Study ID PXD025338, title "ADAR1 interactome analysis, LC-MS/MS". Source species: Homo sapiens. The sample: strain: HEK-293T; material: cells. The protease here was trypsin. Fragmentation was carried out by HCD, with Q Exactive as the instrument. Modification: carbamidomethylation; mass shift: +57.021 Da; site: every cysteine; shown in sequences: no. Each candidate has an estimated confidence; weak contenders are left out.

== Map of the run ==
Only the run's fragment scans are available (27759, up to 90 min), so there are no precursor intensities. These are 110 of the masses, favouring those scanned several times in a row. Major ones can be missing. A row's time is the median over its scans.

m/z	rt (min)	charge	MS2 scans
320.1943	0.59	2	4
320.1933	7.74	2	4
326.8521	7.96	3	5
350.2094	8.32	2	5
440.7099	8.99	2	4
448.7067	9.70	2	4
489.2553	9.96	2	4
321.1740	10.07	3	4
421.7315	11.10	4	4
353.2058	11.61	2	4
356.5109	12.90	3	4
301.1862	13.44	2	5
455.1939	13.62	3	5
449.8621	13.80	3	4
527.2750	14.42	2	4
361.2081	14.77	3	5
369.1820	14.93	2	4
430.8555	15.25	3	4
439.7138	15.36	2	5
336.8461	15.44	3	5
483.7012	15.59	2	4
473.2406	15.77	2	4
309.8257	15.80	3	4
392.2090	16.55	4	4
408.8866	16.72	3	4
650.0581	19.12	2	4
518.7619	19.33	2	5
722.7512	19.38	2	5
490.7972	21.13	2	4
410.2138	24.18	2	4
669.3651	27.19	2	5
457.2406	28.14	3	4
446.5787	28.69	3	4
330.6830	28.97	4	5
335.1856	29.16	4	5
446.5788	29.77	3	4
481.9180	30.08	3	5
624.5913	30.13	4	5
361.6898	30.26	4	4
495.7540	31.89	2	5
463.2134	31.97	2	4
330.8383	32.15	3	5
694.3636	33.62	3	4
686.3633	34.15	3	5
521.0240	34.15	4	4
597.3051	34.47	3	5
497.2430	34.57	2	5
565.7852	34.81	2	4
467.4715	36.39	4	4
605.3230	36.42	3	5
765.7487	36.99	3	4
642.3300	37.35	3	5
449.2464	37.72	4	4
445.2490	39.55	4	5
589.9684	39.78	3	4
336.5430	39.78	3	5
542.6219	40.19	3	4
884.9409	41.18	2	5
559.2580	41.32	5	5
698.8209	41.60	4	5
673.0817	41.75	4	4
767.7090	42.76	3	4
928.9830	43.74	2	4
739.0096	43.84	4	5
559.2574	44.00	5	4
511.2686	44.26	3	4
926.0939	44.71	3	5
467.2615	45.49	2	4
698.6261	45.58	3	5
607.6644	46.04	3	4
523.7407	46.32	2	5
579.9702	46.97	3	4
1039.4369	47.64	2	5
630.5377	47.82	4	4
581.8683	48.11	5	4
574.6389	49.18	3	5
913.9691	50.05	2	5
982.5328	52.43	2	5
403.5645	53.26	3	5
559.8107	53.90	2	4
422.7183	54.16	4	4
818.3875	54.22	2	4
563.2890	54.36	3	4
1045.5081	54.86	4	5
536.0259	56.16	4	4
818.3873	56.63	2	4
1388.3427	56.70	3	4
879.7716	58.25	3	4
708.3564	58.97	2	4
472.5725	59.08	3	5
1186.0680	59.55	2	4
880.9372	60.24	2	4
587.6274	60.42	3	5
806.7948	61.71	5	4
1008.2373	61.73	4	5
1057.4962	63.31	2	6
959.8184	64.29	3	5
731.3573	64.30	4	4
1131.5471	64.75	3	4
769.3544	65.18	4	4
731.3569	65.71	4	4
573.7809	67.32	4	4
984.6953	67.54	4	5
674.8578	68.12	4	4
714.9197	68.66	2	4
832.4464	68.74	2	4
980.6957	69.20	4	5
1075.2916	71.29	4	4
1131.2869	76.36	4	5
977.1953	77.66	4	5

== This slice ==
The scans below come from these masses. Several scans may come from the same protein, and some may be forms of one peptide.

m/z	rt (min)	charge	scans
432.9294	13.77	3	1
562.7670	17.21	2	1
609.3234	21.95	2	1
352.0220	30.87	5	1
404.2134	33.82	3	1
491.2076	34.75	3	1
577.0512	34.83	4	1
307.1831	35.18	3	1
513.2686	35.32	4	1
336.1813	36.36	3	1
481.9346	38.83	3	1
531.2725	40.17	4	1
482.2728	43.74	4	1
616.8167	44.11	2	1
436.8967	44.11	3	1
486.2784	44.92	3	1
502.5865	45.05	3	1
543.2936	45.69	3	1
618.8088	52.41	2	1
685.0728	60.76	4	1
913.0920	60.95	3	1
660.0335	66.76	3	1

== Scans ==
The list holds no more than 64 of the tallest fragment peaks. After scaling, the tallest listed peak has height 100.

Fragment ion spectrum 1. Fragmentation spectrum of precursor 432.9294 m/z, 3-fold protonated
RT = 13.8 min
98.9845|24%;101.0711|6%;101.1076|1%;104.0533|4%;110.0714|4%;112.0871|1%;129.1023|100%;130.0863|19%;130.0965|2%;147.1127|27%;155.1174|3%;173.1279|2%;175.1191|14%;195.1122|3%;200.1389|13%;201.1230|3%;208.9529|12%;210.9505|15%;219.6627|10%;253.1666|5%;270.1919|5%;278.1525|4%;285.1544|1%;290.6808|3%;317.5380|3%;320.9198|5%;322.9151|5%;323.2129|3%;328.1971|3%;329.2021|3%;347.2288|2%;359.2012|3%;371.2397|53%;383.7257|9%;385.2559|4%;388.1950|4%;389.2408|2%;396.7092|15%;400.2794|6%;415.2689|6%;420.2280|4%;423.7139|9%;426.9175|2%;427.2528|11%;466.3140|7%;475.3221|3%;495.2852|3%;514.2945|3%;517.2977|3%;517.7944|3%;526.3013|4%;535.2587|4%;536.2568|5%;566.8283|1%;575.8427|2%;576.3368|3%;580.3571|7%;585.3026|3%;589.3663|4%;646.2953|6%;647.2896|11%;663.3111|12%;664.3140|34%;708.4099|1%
Putative peptide: LRPVNQNKTVK
Match confidence: 0.99
Source protein: RNA-binding protein FXR1 (FXR1, P51114)
Peak annotations:
m/z 101.0711: immonium Q
m/z 101.1076: immonium K
m/z 112.0871: immonium R-NH3
m/z 129.1023: y1-H2O
m/z 130.0863: y1-NH3
m/z 147.1127: y1
m/z 175.1191: b3-H2O^2
m/z 253.1666: b2-NH3
m/z 270.1919: b2
m/z 290.6808: b5^2
m/z 347.2288: y3
m/z 427.2528: parent-NH3^3
m/z 466.3140: b4
m/z 475.3221: y4
m/z 514.2945: y9^2
m/z 517.2977: b9-H2O^2
m/z 517.7944: b9-NH3^2
m/z 526.3013: b9^2
m/z 566.8283: b10-H2O^2
m/z 575.8427: b10^2
m/z 580.3571: b5
m/z 589.3663: y5
m/z 708.4099: b6

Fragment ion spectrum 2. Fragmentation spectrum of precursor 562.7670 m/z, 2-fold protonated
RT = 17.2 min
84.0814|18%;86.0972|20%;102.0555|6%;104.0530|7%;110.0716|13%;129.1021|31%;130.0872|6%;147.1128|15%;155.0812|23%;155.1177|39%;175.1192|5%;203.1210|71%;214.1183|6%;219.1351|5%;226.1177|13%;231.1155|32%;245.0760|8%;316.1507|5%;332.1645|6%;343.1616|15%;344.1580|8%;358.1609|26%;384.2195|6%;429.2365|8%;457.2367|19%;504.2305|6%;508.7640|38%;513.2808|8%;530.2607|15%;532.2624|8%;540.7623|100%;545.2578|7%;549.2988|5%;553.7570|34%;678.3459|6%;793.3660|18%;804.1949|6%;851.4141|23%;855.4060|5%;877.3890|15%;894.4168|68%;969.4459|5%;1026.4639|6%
Putative peptide: VMTDESGK[Carbamyl]SK
Match confidence: 0.90
Source protein: Polyadenylate-binding protein 1 (PABPC1, P11940) (or a close relative)
Peak annotations:
m/z 84.0814: immonium K-NH3
m/z 102.0555: immonium E
m/z 104.0530: immonium M
m/z 129.1021: y1-H2O
m/z 130.0872: y1-NH3
m/z 147.1128: y1
m/z 203.1210: a2
m/z 231.1155: b2
m/z 332.1645: b3
m/z 504.2305: y9-H2O^2
m/z 549.2988: y5
m/z 553.7570: parent-H2O^2
m/z 678.3459: y6
m/z 793.3660: y7
m/z 877.3890: y8-NH3
m/z 894.4168: y8

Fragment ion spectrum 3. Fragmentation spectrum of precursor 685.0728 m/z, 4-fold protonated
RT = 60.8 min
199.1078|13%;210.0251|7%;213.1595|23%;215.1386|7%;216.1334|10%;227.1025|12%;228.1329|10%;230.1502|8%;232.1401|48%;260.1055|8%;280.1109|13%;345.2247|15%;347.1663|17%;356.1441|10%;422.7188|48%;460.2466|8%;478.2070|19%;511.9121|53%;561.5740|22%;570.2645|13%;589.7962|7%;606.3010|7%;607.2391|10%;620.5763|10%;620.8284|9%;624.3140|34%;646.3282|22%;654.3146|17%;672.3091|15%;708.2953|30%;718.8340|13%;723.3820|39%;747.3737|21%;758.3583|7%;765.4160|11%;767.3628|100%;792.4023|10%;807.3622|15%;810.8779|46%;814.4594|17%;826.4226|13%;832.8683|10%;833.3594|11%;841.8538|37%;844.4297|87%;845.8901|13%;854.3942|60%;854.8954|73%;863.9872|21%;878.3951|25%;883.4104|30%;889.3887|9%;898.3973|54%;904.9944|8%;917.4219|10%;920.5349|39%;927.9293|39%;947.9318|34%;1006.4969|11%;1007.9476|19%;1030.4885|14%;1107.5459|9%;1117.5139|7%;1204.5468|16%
Putative peptide: SKGFGFVCFSSPEEATKAVTEMN[Deamidated]GR
Match confidence: 0.99
Source protein: Polyadenylate-binding protein 1 (PABPC1, P11940) (or a close relative)
Peak annotations:
m/z 199.1078: b2-NH3
m/z 216.1334: b2
m/z 227.1025: internal PE
m/z 230.1502: internal TK
m/z 232.1401: y2
m/z 260.1055: internal VC
m/z 347.1663: y3
m/z 356.1441: internal PEE
m/z 478.2070: y4
m/z 511.9121: y14^3
m/z 589.7962: y11^2
m/z 606.3010: b6-H2O
m/z 624.3140: b6
m/z 654.3146: y12^2
m/z 708.2953: y6
m/z 718.8340: y13^2
m/z 723.3820: b7
m/z 758.3583: y14-H2O^2
m/z 767.3628: y14^2
m/z 807.3622: y7
m/z 810.8779: y15^2
m/z 845.8901: y16-NH3^2
m/z 854.3942: y16^2
m/z 854.8954: y16^2 M+1
m/z 878.3951: y8
m/z 883.4104: b8
m/z 927.9293: y17^2
m/z 1006.4969: y9
m/z 1007.9476: y18^2
m/z 1030.4885: b9
m/z 1107.5459: y10
m/z 1117.5139: b10
m/z 1204.5468: b11

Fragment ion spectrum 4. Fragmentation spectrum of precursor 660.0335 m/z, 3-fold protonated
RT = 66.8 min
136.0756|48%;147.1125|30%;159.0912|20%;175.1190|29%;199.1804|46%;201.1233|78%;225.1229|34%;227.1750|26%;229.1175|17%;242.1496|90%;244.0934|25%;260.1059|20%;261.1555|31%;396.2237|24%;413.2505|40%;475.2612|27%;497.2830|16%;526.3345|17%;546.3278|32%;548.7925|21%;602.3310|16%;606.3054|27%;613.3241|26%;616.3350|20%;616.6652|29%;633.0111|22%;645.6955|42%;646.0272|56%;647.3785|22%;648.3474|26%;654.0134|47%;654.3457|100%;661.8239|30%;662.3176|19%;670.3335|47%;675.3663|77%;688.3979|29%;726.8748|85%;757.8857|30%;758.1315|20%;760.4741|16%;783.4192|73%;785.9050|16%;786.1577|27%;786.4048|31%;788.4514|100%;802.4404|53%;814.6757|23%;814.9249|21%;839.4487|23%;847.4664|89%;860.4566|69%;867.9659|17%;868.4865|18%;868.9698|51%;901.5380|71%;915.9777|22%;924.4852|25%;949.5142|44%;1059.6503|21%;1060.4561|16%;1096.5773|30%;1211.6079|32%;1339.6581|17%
Putative peptide: IQK[Carbamyl]LLQDFFNGKELNK
Match confidence: 0.90
Source protein: Heat shock cognate 71 kDa protein (HSPA8, P11142) (or a close relative)
Peak annotations:
m/z 147.1125: y1
m/z 199.1804: internal LL-CO
m/z 225.1229: b2-NH3
m/z 227.1750: internal LL
m/z 242.1496: b2
m/z 244.0934: internal QD
m/z 261.1555: y2
m/z 396.2237: b3-NH3
m/z 413.2505: b3
m/z 475.2612: y8^2
m/z 526.3345: b4
m/z 548.7925: y9^2
m/z 606.3054: y10^2
m/z 661.8239: y11-NH3^2
m/z 670.3335: y11^2
m/z 688.3979: y6
m/z 726.8748: y12^2
m/z 783.4192: y13^2
m/z 802.4404: y7
m/z 860.4566: y14-NH3^2
m/z 868.9698: y14^2
m/z 924.4852: y15-NH3^2
m/z 949.5142: y8
m/z 1096.5773: y9
m/z 1211.6079: y10
m/z 1339.6581: y11

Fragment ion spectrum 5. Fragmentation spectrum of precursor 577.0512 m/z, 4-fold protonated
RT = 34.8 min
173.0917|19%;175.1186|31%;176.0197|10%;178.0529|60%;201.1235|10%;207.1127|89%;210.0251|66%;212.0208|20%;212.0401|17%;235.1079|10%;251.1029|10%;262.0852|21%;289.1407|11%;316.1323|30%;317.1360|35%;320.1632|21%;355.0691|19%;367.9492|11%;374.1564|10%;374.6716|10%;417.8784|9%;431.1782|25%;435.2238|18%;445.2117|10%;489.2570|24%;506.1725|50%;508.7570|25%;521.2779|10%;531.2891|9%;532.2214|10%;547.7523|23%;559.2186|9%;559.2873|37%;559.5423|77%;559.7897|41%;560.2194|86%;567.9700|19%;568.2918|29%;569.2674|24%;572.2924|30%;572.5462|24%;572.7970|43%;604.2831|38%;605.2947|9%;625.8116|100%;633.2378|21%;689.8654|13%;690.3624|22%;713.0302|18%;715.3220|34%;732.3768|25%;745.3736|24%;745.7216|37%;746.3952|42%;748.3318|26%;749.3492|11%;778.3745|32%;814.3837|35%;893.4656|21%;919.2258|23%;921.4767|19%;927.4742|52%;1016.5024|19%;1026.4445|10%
Putative peptide: APSRN[Deamidated]GMVLKPHFHKDWQR
Match confidence: 0.90
Source protein: Large ribosomal subunit protein eL13 (RPL13, P26373)
Peak annotations:
m/z 175.1186: y1
m/z 435.2238: y6^2
m/z 489.2570: y3
m/z 508.7570: y7^2
m/z 559.2873: y18^4
m/z 559.5423: y18^4 M+1
m/z 559.7897: y18^4 M+2
m/z 567.9700: b15^3
m/z 568.2918: b11-NH3^2
m/z 572.5462: parent-H2O^4
m/z 572.7970: parent-NH3^4
m/z 604.2831: y4
m/z 625.8116: y9^2
m/z 689.8654: y10^2
m/z 690.3624: y10^2 M+1
m/z 713.0302: y17^3
m/z 715.3220: b7
m/z 732.3768: y5
m/z 745.3736: y18^3
m/z 746.3952: y11^2
m/z 814.3837: b8
m/z 927.4742: b9
m/z 1016.5024: y7

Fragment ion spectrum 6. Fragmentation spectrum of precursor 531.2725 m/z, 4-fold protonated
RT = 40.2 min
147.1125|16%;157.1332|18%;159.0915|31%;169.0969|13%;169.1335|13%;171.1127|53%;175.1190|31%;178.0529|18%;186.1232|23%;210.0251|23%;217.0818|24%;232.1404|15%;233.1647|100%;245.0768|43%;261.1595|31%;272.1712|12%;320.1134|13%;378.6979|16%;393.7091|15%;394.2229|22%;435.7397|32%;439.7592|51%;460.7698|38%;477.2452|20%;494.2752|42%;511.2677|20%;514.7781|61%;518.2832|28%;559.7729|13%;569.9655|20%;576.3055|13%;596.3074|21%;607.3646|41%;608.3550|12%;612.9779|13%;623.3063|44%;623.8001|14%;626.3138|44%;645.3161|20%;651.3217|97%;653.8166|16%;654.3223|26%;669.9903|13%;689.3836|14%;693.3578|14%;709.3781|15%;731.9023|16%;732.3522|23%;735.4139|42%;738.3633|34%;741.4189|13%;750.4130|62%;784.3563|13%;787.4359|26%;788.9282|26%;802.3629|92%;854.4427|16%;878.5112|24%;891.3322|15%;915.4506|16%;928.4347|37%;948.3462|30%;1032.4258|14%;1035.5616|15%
Putative peptide: AVDEMNGKELN[Deamidated]GKQIYVGR
Match confidence: 0.99
Source protein: Polyadenylate-binding protein 1 (PABPC1, P11940) (or a close relative)
Peak annotations:
m/z 171.1127: b2
m/z 175.1190: y1
m/z 232.1404: y2
m/z 460.7698: y8^2
m/z 477.2452: y4-NH3
m/z 494.2752: y4
m/z 518.2832: y9^2
m/z 569.9655: y15^3
m/z 607.3646: y5
m/z 612.9779: y16^3
m/z 651.3217: y17^3
m/z 731.9023: y13^2
m/z 735.4139: y6
m/z 788.9282: y14^2
m/z 854.4427: y15^2
m/z 1035.5616: y9

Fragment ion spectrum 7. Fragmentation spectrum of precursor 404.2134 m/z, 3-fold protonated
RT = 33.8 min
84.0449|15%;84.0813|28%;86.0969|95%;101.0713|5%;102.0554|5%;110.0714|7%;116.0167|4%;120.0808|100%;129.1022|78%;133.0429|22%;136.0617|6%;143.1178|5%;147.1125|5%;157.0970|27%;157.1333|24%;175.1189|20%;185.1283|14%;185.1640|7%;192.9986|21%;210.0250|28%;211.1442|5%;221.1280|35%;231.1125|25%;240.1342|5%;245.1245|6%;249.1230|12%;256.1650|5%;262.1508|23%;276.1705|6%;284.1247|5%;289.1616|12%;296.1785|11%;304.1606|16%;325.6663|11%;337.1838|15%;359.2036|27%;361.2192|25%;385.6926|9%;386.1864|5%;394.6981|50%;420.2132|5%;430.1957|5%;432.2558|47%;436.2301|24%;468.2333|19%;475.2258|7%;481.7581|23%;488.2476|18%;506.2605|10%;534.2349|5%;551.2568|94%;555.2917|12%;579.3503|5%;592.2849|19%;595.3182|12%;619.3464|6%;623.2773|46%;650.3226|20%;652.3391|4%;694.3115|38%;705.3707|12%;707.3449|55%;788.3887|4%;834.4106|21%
Putative peptide: TFKEICAVSR
Match confidence: 0.99
Source protein: Transcription initiation factor IIB (GTF2B, Q00403)
Peak annotations:
m/z 84.0449: immonium E-H2O
m/z 84.0813: immonium K-NH3
m/z 86.0969: immonium L/I
m/z 102.0554: immonium E
m/z 120.0808: immonium F
m/z 133.0429: immonium C(cam)
m/z 175.1189: y1
m/z 221.1280: a2
m/z 231.1125: b2-H2O
m/z 245.1245: y2-NH3
m/z 249.1230: b2
m/z 262.1508: y2
m/z 276.1705: internal FK
m/z 359.2036: b3-H2O
m/z 361.2192: y3
m/z 432.2558: y4
m/z 481.7581: y8^2
m/z 488.2476: b4-H2O
m/z 506.2605: b4
m/z 555.2917: y9^2
m/z 592.2849: y5
m/z 619.3464: b5
m/z 705.3707: y6
m/z 834.4106: y7

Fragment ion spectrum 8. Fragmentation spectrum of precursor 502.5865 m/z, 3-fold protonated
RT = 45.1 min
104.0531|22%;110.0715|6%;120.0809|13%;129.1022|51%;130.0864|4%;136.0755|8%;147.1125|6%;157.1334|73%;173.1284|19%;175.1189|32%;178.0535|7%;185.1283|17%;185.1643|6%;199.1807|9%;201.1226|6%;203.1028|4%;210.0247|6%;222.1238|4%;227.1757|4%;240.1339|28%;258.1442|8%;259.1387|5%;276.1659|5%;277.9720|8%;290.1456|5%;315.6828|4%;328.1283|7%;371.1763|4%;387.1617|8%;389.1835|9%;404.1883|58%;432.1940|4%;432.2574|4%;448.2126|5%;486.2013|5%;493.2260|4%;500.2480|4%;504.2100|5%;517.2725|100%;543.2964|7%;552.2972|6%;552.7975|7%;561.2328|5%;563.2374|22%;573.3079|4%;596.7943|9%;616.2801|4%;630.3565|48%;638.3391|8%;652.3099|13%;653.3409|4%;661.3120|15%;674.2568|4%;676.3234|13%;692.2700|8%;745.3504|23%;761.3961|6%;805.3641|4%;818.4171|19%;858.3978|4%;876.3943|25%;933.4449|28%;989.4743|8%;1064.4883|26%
Putative peptide: AIEKMN[Deamidated]GMLLNDR
Match confidence: 0.99
Source protein: Polyadenylate-binding protein 1 (PABPC1, P11940) (or a close relative)
Peak annotations:
m/z 104.0531: immonium M
m/z 157.1334: a2
m/z 175.1189: y1
m/z 185.1283: b2
m/z 199.1807: internal LL-CO
m/z 227.1757: internal LL
m/z 240.1339: internal EK-H2O
m/z 258.1442: internal EK
m/z 259.1387: y4^2
m/z 290.1456: y2
m/z 315.6828: y5^2
m/z 371.1763: internal EKM-H2O
m/z 387.1617: y3-NH3
m/z 389.1835: internal EKM
m/z 404.1883: y3
m/z 432.1940: internal KMN[Deamidated]G
m/z 500.2480: y4-NH3
m/z 504.2100: internal EKMN[Deamidated]
m/z 517.2725: y4
m/z 573.3079: b5
m/z 596.7943: y10^2
m/z 630.3565: y5
m/z 652.3099: y11-H2O^2
m/z 661.3120: y11^2
m/z 745.3504: b7
m/z 761.3961: y6
m/z 818.4171: y7
m/z 876.3943: b8
m/z 933.4449: y8
m/z 989.4743: b9
m/z 1064.4883: y9

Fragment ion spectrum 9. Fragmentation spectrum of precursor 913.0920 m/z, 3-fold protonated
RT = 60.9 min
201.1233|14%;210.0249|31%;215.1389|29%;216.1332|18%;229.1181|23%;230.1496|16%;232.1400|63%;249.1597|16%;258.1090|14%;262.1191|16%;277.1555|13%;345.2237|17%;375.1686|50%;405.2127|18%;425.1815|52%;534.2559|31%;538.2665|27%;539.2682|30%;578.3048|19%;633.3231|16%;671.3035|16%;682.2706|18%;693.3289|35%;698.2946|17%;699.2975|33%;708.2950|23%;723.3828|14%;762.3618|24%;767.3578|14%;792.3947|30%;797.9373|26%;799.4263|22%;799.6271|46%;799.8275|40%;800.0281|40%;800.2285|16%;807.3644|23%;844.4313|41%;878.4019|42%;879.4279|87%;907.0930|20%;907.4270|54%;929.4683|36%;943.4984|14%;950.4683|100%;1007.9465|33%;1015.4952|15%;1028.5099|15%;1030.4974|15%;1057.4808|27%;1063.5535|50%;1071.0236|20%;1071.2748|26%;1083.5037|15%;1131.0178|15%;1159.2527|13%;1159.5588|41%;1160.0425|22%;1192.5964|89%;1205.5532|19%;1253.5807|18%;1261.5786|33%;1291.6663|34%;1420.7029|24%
Same neutral mass as scan 3, in a different charge state and at about the same time. The peaks in common include scan 3's b7, b9, y2, y6, y7, y8, y14^2 and y18^2.
Putative peptide: SKGFGFVCFSSPEEATKAVTEMN[Deamidated]GR
Match confidence: 0.90
Source protein: Polyadenylate-binding protein 1 (PABPC1, P11940) (or a close relative)
Peak annotations:
m/z 216.1332: b2
m/z 232.1400: y2
m/z 262.1191: internal GFG
m/z 708.2950: y6
m/z 723.3828: b7
m/z 767.3578: y14^2
m/z 807.3644: y7
m/z 878.4019: y8
m/z 907.0930: parent-H2O^3
m/z 907.4270: parent-NH3^3
m/z 1007.9465: y18^2
m/z 1015.4952: b19^2
m/z 1030.4974: b9
m/z 1057.4808: y19^2
m/z 1131.0178: y20^2
m/z 1253.5807: b23^2
m/z 1261.5786: y23^2

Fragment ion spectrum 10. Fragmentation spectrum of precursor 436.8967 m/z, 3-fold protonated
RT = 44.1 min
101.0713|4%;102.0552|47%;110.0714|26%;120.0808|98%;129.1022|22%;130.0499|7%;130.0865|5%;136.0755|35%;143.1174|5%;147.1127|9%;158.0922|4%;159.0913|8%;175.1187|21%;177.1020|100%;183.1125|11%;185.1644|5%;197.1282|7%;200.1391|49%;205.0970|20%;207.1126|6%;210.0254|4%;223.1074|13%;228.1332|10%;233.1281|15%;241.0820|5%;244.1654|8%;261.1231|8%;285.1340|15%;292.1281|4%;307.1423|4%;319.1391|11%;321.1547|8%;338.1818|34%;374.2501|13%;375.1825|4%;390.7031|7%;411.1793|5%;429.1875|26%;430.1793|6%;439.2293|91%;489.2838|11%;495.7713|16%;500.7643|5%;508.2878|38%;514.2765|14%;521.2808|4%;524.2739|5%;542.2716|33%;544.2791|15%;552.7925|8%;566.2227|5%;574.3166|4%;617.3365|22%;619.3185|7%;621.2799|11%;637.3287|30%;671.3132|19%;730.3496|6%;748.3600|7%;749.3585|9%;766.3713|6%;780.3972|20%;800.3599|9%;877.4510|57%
Putative peptide: GFNLPYQDARK
Match confidence: 0.99
Source protein: ATP-binding cassette sub-family F member 1 (ABCF1, Q8NE71)
Peak annotations:
m/z 101.0713: immonium Q
m/z 120.0808: immonium F
m/z 129.1022: y1-H2O
m/z 130.0865: y1-NH3
m/z 136.0755: immonium Y
m/z 147.1127: y1
m/z 177.1020: a2
m/z 200.1391: internal NL-CO
m/z 205.0970: b2
m/z 228.1332: internal NL
m/z 233.1281: internal PY-CO
m/z 261.1231: internal PY
m/z 292.1281: internal YQ
m/z 319.1391: b3
m/z 374.2501: y3
m/z 390.7031: y6^2
m/z 439.2293: y7^2
m/z 495.7713: y8^2
m/z 544.2791: y9-NH3^2
m/z 552.7925: y9^2
m/z 617.3365: y5
m/z 780.3972: y6
m/z 877.4510: y7

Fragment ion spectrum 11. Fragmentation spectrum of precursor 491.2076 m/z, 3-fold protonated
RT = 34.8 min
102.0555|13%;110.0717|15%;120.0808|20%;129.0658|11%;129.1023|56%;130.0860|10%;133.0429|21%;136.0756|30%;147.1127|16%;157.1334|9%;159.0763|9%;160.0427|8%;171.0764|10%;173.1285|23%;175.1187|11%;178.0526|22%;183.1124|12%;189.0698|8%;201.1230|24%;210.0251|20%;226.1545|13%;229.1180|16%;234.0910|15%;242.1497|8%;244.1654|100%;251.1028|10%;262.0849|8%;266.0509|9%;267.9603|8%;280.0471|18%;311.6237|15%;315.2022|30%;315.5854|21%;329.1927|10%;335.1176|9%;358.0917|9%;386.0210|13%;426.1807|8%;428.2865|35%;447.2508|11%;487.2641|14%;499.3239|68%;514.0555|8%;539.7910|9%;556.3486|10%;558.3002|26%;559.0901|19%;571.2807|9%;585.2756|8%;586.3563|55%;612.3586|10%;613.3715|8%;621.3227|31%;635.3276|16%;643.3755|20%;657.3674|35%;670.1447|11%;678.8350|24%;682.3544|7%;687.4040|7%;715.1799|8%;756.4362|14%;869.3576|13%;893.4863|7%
Putative peptide: unknown

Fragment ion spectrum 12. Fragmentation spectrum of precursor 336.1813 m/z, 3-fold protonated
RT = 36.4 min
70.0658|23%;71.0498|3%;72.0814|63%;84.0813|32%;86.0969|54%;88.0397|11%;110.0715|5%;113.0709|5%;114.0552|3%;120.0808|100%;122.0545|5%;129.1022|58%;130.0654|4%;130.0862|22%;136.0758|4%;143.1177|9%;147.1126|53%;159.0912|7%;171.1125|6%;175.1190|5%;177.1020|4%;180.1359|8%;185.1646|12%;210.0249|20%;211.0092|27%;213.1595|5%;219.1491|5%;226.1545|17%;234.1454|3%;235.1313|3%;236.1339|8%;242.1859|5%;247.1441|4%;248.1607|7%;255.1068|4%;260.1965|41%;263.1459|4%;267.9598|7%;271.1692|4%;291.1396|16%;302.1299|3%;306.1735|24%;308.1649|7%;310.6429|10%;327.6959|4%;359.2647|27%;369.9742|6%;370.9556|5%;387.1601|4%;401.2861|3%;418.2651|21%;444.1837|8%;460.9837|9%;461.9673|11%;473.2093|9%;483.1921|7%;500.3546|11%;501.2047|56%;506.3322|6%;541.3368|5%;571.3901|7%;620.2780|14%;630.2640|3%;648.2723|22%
Putative peptide: DRDGGFVLK
Match confidence: 0.99
Source protein: Obscurin-like protein 1 (OBSL1, O75147)
Peak annotations:
m/z 72.0814: immonium V
m/z 84.0813: immonium K-NH3
m/z 86.0969: immonium L/I
m/z 88.0397: a1
m/z 120.0808: immonium F
m/z 129.1022: y1-H2O
m/z 130.0862: y1-NH3
m/z 147.1126: y1
m/z 180.1359: y3^2
m/z 185.1646: internal VL-CO
m/z 213.1595: internal VL
m/z 219.1491: internal FV-CO
m/z 242.1859: y2-H2O
m/z 247.1441: internal FV
m/z 255.1068: b2-NH3
m/z 260.1965: y2
m/z 359.2647: y3
m/z 387.1601: b3
m/z 444.1837: b4
m/z 473.2093: a5
m/z 483.1921: b5-H2O
m/z 501.2047: b5
m/z 506.3322: y4
m/z 620.2780: a6
m/z 630.2640: b6-H2O
m/z 648.2723: b6

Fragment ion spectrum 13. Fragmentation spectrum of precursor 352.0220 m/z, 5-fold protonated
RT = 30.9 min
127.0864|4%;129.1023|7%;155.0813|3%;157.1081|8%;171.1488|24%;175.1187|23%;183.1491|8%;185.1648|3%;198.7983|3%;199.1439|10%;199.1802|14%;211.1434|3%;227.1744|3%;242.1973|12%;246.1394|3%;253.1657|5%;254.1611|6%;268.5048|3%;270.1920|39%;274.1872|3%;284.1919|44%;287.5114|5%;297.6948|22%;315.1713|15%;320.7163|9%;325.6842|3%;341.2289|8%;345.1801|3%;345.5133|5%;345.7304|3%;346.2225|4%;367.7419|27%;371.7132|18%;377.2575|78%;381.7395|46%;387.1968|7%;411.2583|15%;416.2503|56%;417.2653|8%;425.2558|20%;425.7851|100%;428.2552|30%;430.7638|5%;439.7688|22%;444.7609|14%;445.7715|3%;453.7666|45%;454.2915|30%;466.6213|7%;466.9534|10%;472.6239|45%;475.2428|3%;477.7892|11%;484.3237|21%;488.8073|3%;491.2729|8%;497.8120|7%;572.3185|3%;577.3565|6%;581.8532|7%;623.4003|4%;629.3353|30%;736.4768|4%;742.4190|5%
Putative peptide: RIAPRPASGPIRPIVR
Match confidence: 0.99
Source protein: Large ribosomal subunit protein eL13 (RPL13, P26373)
Peak annotations:
m/z 127.0864: b2-NH3^2
m/z 155.0813: internal GP
m/z 157.1081: y1-H2O
m/z 175.1187: y1
m/z 183.1491: internal PI-CO
m/z 198.7983: b5^3
m/z 211.1434: internal PI
m/z 242.1973: a2
m/z 253.1657: b2-NH3
m/z 254.1611: internal PR
m/z 270.1920: b2
m/z 274.1872: y2
m/z 284.1919: y7^3
m/z 297.6948: b5^2
m/z 320.7163: y5^2
m/z 341.2289: b3
m/z 346.2225: b6^2
m/z 377.2575: y6^2
m/z 381.7395: b7^2
m/z 416.2503: b8-H2O^2
m/z 425.2558: b8^2
m/z 425.7851: y7^2
m/z 444.7609: b9-H2O^2
m/z 453.7666: b9^2
m/z 454.2915: y8^2
m/z 472.6239: y13^3
m/z 484.3237: y4
m/z 488.8073: y9-H2O^2
m/z 497.8120: y9^2
m/z 577.3565: b5-NH3
m/z 581.8532: y11^2
m/z 623.4003: y5-NH3
m/z 736.4768: y6-NH3
Another precursor seems to contribute: VVLIGGKPDR/3 at m/z 351.89, with b2 199.1439, y3 387.1968, y5 572.3185, y6 629.3353, y7 742.4190

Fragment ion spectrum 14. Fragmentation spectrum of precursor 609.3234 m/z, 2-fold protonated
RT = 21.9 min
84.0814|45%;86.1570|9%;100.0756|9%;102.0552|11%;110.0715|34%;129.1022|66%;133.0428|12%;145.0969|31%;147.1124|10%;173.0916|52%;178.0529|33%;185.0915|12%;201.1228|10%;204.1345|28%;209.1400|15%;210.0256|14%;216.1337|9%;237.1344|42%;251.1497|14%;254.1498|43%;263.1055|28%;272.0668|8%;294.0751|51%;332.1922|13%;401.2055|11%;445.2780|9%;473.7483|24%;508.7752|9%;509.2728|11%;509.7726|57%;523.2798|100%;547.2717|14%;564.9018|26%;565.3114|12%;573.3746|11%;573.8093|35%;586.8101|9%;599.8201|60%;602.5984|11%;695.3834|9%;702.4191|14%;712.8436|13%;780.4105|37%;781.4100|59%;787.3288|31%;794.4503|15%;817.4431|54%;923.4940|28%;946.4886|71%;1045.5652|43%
Putative peptide: ATVEDEKLQGK
Match confidence: 0.99
Source protein: Heat shock cognate 71 kDa protein (HSPA8, P11142)
Peak annotations:
m/z 84.0814: immonium K-NH3
m/z 102.0552: immonium E
m/z 129.1022: y1-H2O
m/z 145.0969: a2
m/z 147.1124: y1
m/z 173.0916: b2
m/z 204.1345: y2
m/z 254.1498: b3-H2O
m/z 332.1922: y3
m/z 401.2055: b4
m/z 445.2780: y4
m/z 473.7483: y8^2
m/z 523.2798: y9^2
m/z 573.3746: y5
m/z 573.8093: y10^2
m/z 702.4191: y6
m/z 817.4431: y7
m/z 946.4886: y8
m/z 1045.5652: y9

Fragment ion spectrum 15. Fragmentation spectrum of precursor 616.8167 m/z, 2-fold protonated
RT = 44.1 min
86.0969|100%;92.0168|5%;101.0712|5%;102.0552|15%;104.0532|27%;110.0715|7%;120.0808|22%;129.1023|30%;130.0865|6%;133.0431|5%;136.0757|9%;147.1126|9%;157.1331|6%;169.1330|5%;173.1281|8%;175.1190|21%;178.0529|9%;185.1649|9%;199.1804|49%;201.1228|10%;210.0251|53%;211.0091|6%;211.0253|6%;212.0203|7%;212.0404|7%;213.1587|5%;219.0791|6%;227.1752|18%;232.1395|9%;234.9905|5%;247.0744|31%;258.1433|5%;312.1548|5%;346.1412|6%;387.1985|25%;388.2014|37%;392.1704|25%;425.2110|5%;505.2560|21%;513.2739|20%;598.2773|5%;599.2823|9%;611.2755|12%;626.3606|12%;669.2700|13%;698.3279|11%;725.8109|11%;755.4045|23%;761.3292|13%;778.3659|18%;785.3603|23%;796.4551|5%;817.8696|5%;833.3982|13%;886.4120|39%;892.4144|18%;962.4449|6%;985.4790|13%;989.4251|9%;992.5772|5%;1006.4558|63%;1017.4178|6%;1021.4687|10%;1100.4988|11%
Putative peptide: LINNCLICGR
Match confidence: 0.99
Source protein: Activating signal cointegrator 1 (TRIP4, Q15650)
Peak annotations:
m/z 86.0969: immonium L/I
m/z 133.0431: immonium C(cam)
m/z 175.1190: y1
m/z 199.1804: a2
m/z 227.1752: b2
m/z 232.1395: y2
m/z 392.1704: y3
m/z 505.2560: y4
m/z 778.3659: y6
m/z 892.4144: y7
m/z 989.4251: y8-NH3
m/z 1006.4558: y8
Another precursor seems to contribute: MDVTSCISYR/2 at m/z 616.28, with b2 247.0744, b3 346.1412, y3 425.2110, y5 698.3279, y6 785.3603, y7 886.4120, y8 985.4790, y9 1100.4988

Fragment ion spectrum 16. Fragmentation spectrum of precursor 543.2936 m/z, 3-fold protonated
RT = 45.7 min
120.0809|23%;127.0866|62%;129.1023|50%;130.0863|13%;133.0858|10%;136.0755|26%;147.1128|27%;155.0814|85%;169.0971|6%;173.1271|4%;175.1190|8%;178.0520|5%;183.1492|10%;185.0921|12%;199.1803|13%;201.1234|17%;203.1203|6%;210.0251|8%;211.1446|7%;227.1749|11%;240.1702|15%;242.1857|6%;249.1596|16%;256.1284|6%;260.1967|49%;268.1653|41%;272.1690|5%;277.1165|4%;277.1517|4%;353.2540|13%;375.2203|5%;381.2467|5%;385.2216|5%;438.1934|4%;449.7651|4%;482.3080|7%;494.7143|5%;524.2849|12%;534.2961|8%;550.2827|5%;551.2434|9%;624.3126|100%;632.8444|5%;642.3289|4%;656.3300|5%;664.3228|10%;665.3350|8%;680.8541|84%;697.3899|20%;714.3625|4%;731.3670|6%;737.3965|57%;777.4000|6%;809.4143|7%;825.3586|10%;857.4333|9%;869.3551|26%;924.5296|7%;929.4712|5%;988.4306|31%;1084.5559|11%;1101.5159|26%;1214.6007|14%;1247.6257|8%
Putative peptide: GPLLYCARPPQDLK
Match confidence: 0.99
Source protein: Leucine-rich repeat-containing protein 47 (LRRC47, Q8N1G4)
Peak annotations:
m/z 127.0866: a2
m/z 129.1023: y1-H2O
m/z 130.0863: y1-NH3
m/z 136.0755: immonium Y
m/z 147.1128: y1
m/z 155.0814: b2
m/z 183.1492: internal PL-CO
m/z 199.1803: internal LL-CO
m/z 211.1446: internal PL
m/z 227.1749: internal LL
m/z 240.1702: a3
m/z 242.1857: y2-H2O
m/z 260.1967: y2
m/z 268.1653: b3
m/z 353.2540: a4
m/z 375.2203: y3
m/z 381.2467: b4
m/z 524.2849: y13^3
m/z 624.3126: y10^2
m/z 680.8541: y11^2
m/z 697.3899: y6
m/z 737.3965: y12^2
m/z 924.5296: y8
m/z 1084.5559: y9
m/z 1247.6257: y10

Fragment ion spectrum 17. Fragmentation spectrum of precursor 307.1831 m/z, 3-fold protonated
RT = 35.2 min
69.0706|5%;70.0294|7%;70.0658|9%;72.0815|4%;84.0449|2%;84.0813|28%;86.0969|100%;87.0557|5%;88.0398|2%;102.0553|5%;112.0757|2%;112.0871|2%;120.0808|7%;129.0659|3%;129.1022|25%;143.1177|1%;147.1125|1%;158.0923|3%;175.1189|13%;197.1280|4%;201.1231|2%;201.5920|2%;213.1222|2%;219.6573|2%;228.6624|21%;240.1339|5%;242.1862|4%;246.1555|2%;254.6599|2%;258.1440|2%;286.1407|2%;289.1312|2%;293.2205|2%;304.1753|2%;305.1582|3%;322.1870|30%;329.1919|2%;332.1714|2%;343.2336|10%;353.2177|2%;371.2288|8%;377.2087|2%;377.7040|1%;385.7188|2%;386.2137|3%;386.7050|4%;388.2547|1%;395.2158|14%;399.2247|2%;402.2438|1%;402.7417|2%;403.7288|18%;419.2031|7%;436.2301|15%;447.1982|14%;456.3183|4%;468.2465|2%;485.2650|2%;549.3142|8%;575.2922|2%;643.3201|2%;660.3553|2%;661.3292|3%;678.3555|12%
Putative peptide: LKEINFR
Match confidence: 0.99
Source protein: Leucine-rich repeat-containing protein 47 (LRRC47, Q8N1G4)
Peak annotations:
m/z 84.0449: immonium E-H2O
m/z 84.0813: immonium K-NH3
m/z 86.0969: immonium L/I
m/z 87.0557: immonium N
m/z 102.0553: immonium E
m/z 112.0871: immonium R-NH3
m/z 120.0808: immonium F
m/z 158.0923: y1-NH3
m/z 175.1189: y1
m/z 240.1339: internal KE-H2O
m/z 242.1862: b2
m/z 258.1440: internal KE
m/z 304.1753: y2-H2O
m/z 305.1582: y2-NH3
m/z 322.1870: y2
m/z 343.2336: a3
m/z 353.2177: b3-H2O
m/z 371.2288: b3
m/z 395.2158: y6-NH3^2
m/z 403.7288: y6^2
m/z 419.2031: y3-NH3
m/z 436.2301: y3
m/z 549.3142: y4
m/z 661.3292: y5-NH3
m/z 678.3555: y5

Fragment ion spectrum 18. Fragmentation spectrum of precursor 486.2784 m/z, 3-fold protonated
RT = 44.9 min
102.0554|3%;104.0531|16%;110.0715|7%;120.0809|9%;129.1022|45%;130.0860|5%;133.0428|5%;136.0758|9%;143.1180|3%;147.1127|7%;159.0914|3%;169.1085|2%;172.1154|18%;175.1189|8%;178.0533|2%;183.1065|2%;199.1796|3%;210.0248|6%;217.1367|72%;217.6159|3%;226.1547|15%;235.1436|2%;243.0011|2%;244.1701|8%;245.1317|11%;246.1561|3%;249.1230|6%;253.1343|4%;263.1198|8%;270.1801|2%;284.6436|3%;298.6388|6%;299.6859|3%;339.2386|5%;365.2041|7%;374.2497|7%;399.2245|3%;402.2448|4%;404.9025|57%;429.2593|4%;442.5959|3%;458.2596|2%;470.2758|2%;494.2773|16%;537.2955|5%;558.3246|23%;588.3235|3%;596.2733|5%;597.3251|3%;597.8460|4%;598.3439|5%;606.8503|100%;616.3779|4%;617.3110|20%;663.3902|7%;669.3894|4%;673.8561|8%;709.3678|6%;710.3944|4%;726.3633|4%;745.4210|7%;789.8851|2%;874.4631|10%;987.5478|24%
Putative peptide: MLPKLEEELKAR
Match confidence: 0.99
Source protein: Protein regulator of cytokinesis 1 (PRC1, O43663)
Peak annotations:
m/z 102.0554: immonium E
m/z 104.0531: immonium M
m/z 175.1189: y1
m/z 217.1367: a2
m/z 226.1547: internal PK
m/z 244.1701: y4^2
m/z 245.1317: b2
m/z 246.1561: y2
m/z 299.6859: y5-H2O^2
m/z 339.2386: internal LPK
m/z 374.2497: y3
m/z 404.9025: y10^3
m/z 442.5959: y11^3
m/z 470.2758: b4
m/z 494.2773: y8^2
m/z 558.3246: y9^2
m/z 597.3251: internal PKLEE
m/z 597.8460: y10-H2O^2
m/z 598.3439: y10-H2O^2 M+1
m/z 606.8503: y10^2
m/z 616.3779: y5
m/z 663.3902: y11^2
m/z 726.3633: internal PKLEEE
m/z 745.4210: y6
m/z 874.4631: y7
m/z 987.5478: y8

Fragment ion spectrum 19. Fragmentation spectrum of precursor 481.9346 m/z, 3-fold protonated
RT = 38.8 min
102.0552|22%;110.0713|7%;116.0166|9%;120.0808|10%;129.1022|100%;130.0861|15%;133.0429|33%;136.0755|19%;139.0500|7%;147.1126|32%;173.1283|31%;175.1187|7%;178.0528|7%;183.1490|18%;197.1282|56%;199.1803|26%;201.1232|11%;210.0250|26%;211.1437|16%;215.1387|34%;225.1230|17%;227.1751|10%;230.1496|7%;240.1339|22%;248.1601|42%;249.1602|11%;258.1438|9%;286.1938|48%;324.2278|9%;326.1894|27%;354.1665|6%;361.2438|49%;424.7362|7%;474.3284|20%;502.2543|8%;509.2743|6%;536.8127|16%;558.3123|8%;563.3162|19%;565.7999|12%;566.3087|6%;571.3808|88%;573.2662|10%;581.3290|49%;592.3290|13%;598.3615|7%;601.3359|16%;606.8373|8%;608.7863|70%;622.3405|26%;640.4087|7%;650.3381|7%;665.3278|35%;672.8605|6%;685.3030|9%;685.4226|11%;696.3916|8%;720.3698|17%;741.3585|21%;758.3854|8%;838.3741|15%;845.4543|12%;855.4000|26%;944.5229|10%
Putative peptide: ELEKVCNPIITK
Match confidence: 0.99
Source protein: Heat shock cognate 71 kDa protein (HSPA8, P11142)
Peak annotations:
m/z 102.0552: a1
m/z 129.1022: y1-H2O
m/z 130.0861: y1-NH3
m/z 133.0429: immonium C(cam)
m/z 147.1126: y1
m/z 183.1490: internal PI-CO
m/z 199.1803: internal II-CO
m/z 211.1437: internal PI
m/z 215.1387: a2
m/z 225.1230: b2-H2O
m/z 227.1751: internal II
m/z 230.1496: y2-H2O
m/z 240.1339: internal EK-H2O
m/z 248.1601: y2
m/z 258.1438: internal EK
m/z 286.1938: y5^2
m/z 324.2278: internal PII
m/z 354.1665: b3-H2O
m/z 361.2438: y3
m/z 474.3284: y4
m/z 536.8127: y9^2
m/z 571.3808: y5
m/z 581.3290: b5-H2O
m/z 592.3290: y10-H2O^2
m/z 601.3359: y10^2
m/z 685.4226: y6
m/z 741.3585: b6-H2O
m/z 845.4543: y7
m/z 855.4000: b7-H2O
m/z 944.5229: y8

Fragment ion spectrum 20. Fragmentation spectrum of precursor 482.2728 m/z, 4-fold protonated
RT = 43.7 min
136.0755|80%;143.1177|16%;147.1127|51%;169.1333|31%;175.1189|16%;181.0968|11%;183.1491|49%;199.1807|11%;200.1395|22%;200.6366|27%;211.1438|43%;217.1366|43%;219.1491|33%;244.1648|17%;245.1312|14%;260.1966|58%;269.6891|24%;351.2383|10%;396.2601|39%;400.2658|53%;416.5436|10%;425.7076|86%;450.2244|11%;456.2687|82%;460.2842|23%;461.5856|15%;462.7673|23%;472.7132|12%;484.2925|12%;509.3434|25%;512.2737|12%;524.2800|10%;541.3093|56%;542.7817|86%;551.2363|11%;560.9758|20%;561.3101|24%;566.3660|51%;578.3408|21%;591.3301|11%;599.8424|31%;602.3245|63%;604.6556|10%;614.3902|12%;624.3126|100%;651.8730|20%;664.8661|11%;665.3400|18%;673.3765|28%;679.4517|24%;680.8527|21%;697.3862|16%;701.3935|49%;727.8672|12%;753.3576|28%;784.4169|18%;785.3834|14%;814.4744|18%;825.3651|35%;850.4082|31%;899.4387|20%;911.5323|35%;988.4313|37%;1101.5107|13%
Compared with scan 16, this peptide measures about 298.20 Da heavier. The peaks in common include scan 16's y1, y2, y6, y10^2, y11^2 and y13^3. Shifted by that mass: that scan's b3 to 566.3660 (b6 here), b4 to 679.4517 (b7 here).
Putative peptide: AVKGPLLYCARPPQDLK
Match confidence: 0.99
Source protein: Leucine-rich repeat-containing protein 47 (LRRC47, Q8N1G4)
Peak annotations:
m/z 136.0755: immonium Y
m/z 143.1177: a2
m/z 147.1127: y1
m/z 260.1966: y2
m/z 396.2601: internal KGPL
m/z 416.5436: y10^3
m/z 462.7673: y8^2
m/z 524.2800: y13^3
m/z 542.7817: y9^2
m/z 551.2363: internal YCAR
m/z 566.3660: b6
m/z 624.3126: y10^2
m/z 679.4517: b7
m/z 680.8527: y11^2
m/z 697.3862: y6

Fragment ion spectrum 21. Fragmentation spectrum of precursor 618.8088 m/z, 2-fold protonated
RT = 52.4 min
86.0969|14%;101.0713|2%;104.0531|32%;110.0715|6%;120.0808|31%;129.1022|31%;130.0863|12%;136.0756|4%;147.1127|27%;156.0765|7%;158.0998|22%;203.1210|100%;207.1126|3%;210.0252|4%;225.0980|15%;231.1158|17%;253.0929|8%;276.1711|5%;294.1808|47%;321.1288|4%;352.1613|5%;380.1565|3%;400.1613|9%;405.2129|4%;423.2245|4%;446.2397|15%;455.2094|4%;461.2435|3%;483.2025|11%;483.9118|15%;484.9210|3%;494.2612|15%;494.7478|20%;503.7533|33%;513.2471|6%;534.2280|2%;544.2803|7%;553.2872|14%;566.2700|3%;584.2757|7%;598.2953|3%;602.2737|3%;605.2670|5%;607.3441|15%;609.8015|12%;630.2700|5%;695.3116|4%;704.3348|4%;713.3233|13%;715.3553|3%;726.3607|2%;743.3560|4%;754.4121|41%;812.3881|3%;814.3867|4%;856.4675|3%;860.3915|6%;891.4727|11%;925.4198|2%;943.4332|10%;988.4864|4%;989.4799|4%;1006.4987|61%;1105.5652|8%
Putative peptide: MVN[Deamidated]HFIAEFK
Match confidence: 0.99
Source protein: Heat shock cognate 71 kDa protein (HSPA8, P11142)
Peak annotations:
m/z 86.0969: immonium L/I
m/z 104.0531: immonium M
m/z 110.0715: immonium H
m/z 120.0808: immonium F
m/z 129.1022: y1-H2O
m/z 130.0863: y1-NH3
m/z 147.1127: y1
m/z 203.1210: a2
m/z 225.0980: internal N[Deamidated]H-CO
m/z 231.1158: b2
m/z 253.0929: internal N[Deamidated]H
m/z 276.1711: y2-H2O
m/z 294.1808: y2
m/z 352.1613: internal VN[Deamidated]H
m/z 400.1613: internal N[Deamidated]HF
m/z 405.2129: y3-H2O
m/z 423.2245: y3
m/z 446.2397: y7^2
m/z 455.2094: a4
m/z 483.2025: b4
m/z 494.2612: y4
m/z 494.7478: y8-H2O^2
m/z 503.7533: y8^2
m/z 513.2471: internal N[Deamidated]HFI
m/z 544.2803: y9-H2O^2
m/z 553.2872: y9^2
m/z 602.2737: a5
m/z 607.3441: y5
m/z 609.8015: parent-H2O^2
m/z 630.2700: b5
m/z 715.3553: a6
m/z 743.3560: b6
m/z 754.4121: y6
m/z 814.3867: b7
m/z 891.4727: y7
m/z 925.4198: b8-H2O
m/z 943.4332: b8
m/z 988.4864: y8-H2O
m/z 989.4799: y8-NH3
m/z 1006.4987: y8
m/z 1105.5652: y9

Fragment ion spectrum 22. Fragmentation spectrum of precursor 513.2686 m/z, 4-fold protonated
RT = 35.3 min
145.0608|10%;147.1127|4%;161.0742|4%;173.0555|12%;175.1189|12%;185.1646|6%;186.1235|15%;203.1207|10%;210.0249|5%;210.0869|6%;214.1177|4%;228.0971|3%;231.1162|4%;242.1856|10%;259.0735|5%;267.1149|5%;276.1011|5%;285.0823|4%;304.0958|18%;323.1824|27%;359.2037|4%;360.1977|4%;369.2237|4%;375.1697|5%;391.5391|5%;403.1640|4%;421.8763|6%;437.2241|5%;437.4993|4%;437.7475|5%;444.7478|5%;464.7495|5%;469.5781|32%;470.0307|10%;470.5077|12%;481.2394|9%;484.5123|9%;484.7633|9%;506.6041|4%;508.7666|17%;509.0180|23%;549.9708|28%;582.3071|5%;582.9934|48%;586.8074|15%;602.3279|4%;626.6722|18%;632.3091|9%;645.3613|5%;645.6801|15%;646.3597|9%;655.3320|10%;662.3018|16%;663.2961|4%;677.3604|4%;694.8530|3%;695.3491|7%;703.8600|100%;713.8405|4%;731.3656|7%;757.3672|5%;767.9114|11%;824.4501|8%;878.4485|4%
Putative peptide: N[Deamidated]GMVLKPHFHKDWQRR
Match confidence: 0.98
Source protein: Large ribosomal subunit protein eL13 (RPL13, P26373)
Peak annotations:
m/z 145.0608: a2
m/z 173.0555: b2
m/z 175.1189: y1
m/z 203.1207: internal MV-CO
m/z 231.1162: internal MV
m/z 242.1856: internal LK
m/z 276.1011: a3
m/z 304.0958: b3
m/z 323.1824: y4^2
m/z 375.1697: a4
m/z 391.5391: y8^3
m/z 403.1640: b4
m/z 437.2241: y9^3
m/z 437.4993: y13^4
m/z 437.7475: y13^4 M+1
m/z 444.7478: y6^2
m/z 469.5781: y10^3
m/z 484.5123: y15^4
m/z 484.7633: y15^4 M+1
m/z 508.7666: parent-H2O^4
m/z 509.0180: parent-NH3^4
m/z 549.9708: y12^3
m/z 582.9934: y13^3
m/z 586.8074: y8^2
m/z 626.6722: y14^3
m/z 645.3613: y4
m/z 645.6801: y15^3
m/z 655.3320: y9^2
m/z 695.3491: y10-NH3^2
m/z 703.8600: y10^2
m/z 767.9114: y11^2
m/z 824.4501: y12^2
m/z 878.4485: b8

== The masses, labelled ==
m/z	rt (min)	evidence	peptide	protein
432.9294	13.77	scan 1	LRPVNQNKTVK	FXR1
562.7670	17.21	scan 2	VMTDESGK[Carbamyl]SK	PABPC1 (or a close relative)
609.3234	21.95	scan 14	ATVEDEKLQGK	HSPA8
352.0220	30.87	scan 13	RIAPRPASGPIRPIVR	RPL13
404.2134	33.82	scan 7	TFKEICAVSR	GTF2B
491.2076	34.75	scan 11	no label	-
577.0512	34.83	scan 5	APSRN[Deamidated]GMVLKPHFHKDWQR	RPL13
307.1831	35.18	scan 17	LKEINFR	LRRC47
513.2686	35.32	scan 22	N[Deamidated]GMVLKPHFHKDWQRR	RPL13
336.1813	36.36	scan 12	DRDGGFVLK	OBSL1
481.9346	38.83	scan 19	ELEKVCNPIITK	HSPA8
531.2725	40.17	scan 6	AVDEMNGKELN[Deamidated]GKQIYVGR	PABPC1 (or a close relative)
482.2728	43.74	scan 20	AVKGPLLYCARPPQDLK	LRRC47
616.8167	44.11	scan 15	LINNCLICGR	TRIP4
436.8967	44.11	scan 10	GFNLPYQDARK	ABCF1
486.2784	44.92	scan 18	MLPKLEEELKAR	PRC1
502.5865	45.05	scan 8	AIEKMN[Deamidated]GMLLNDR	PABPC1 (or a close relative)
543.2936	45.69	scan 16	GPLLYCARPPQDLK	LRRC47
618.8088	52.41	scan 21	MVN[Deamidated]HFIAEFK	HSPA8
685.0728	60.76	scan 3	SKGFGFVCFSSPEEATKAVTEMN[Deamidated]GR	PABPC1 (or a close relative)
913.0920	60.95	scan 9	SKGFGFVCFSSPEEATKAVTEMN[Deamidated]GR	PABPC1 (or a close relative)
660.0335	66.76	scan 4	IQK[Carbamyl]LLQDFFNGKELNK	HSPA8 (or a close relative)

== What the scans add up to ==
- Scans 2, 3, 6, 8 and 9: 4 peptides of Polyadenylate-binding protein 1 (PABPC1, P11940). These scans cover residues 154-166, 222-231, 247-265 and 332-356 of its 636 residues. Each could also come from a close relative.
- Scans 4, 14, 19 and 21: 4 peptides of Heat shock cognate 71 kDa protein (HSPA8, P11142). These scans cover residues 237-246, 346-361, 551-561 and 598-609 of its 646 residues. 1 of the peptides could also come from a close relative.
- Scans 5, 13 and 22: 3 peptides of Large ribosomal subunit protein eL13 (RPL13, P26373). These scans cover residues 2-21 and 45-60 of its 211 residues.
- Scans 16, 17 and 20: 3 peptides of Leucine-rich repeat-containing protein 47 (LRRC47, Q8N1G4). These scans cover residues 227-233 and 382-398 of its 583 residues.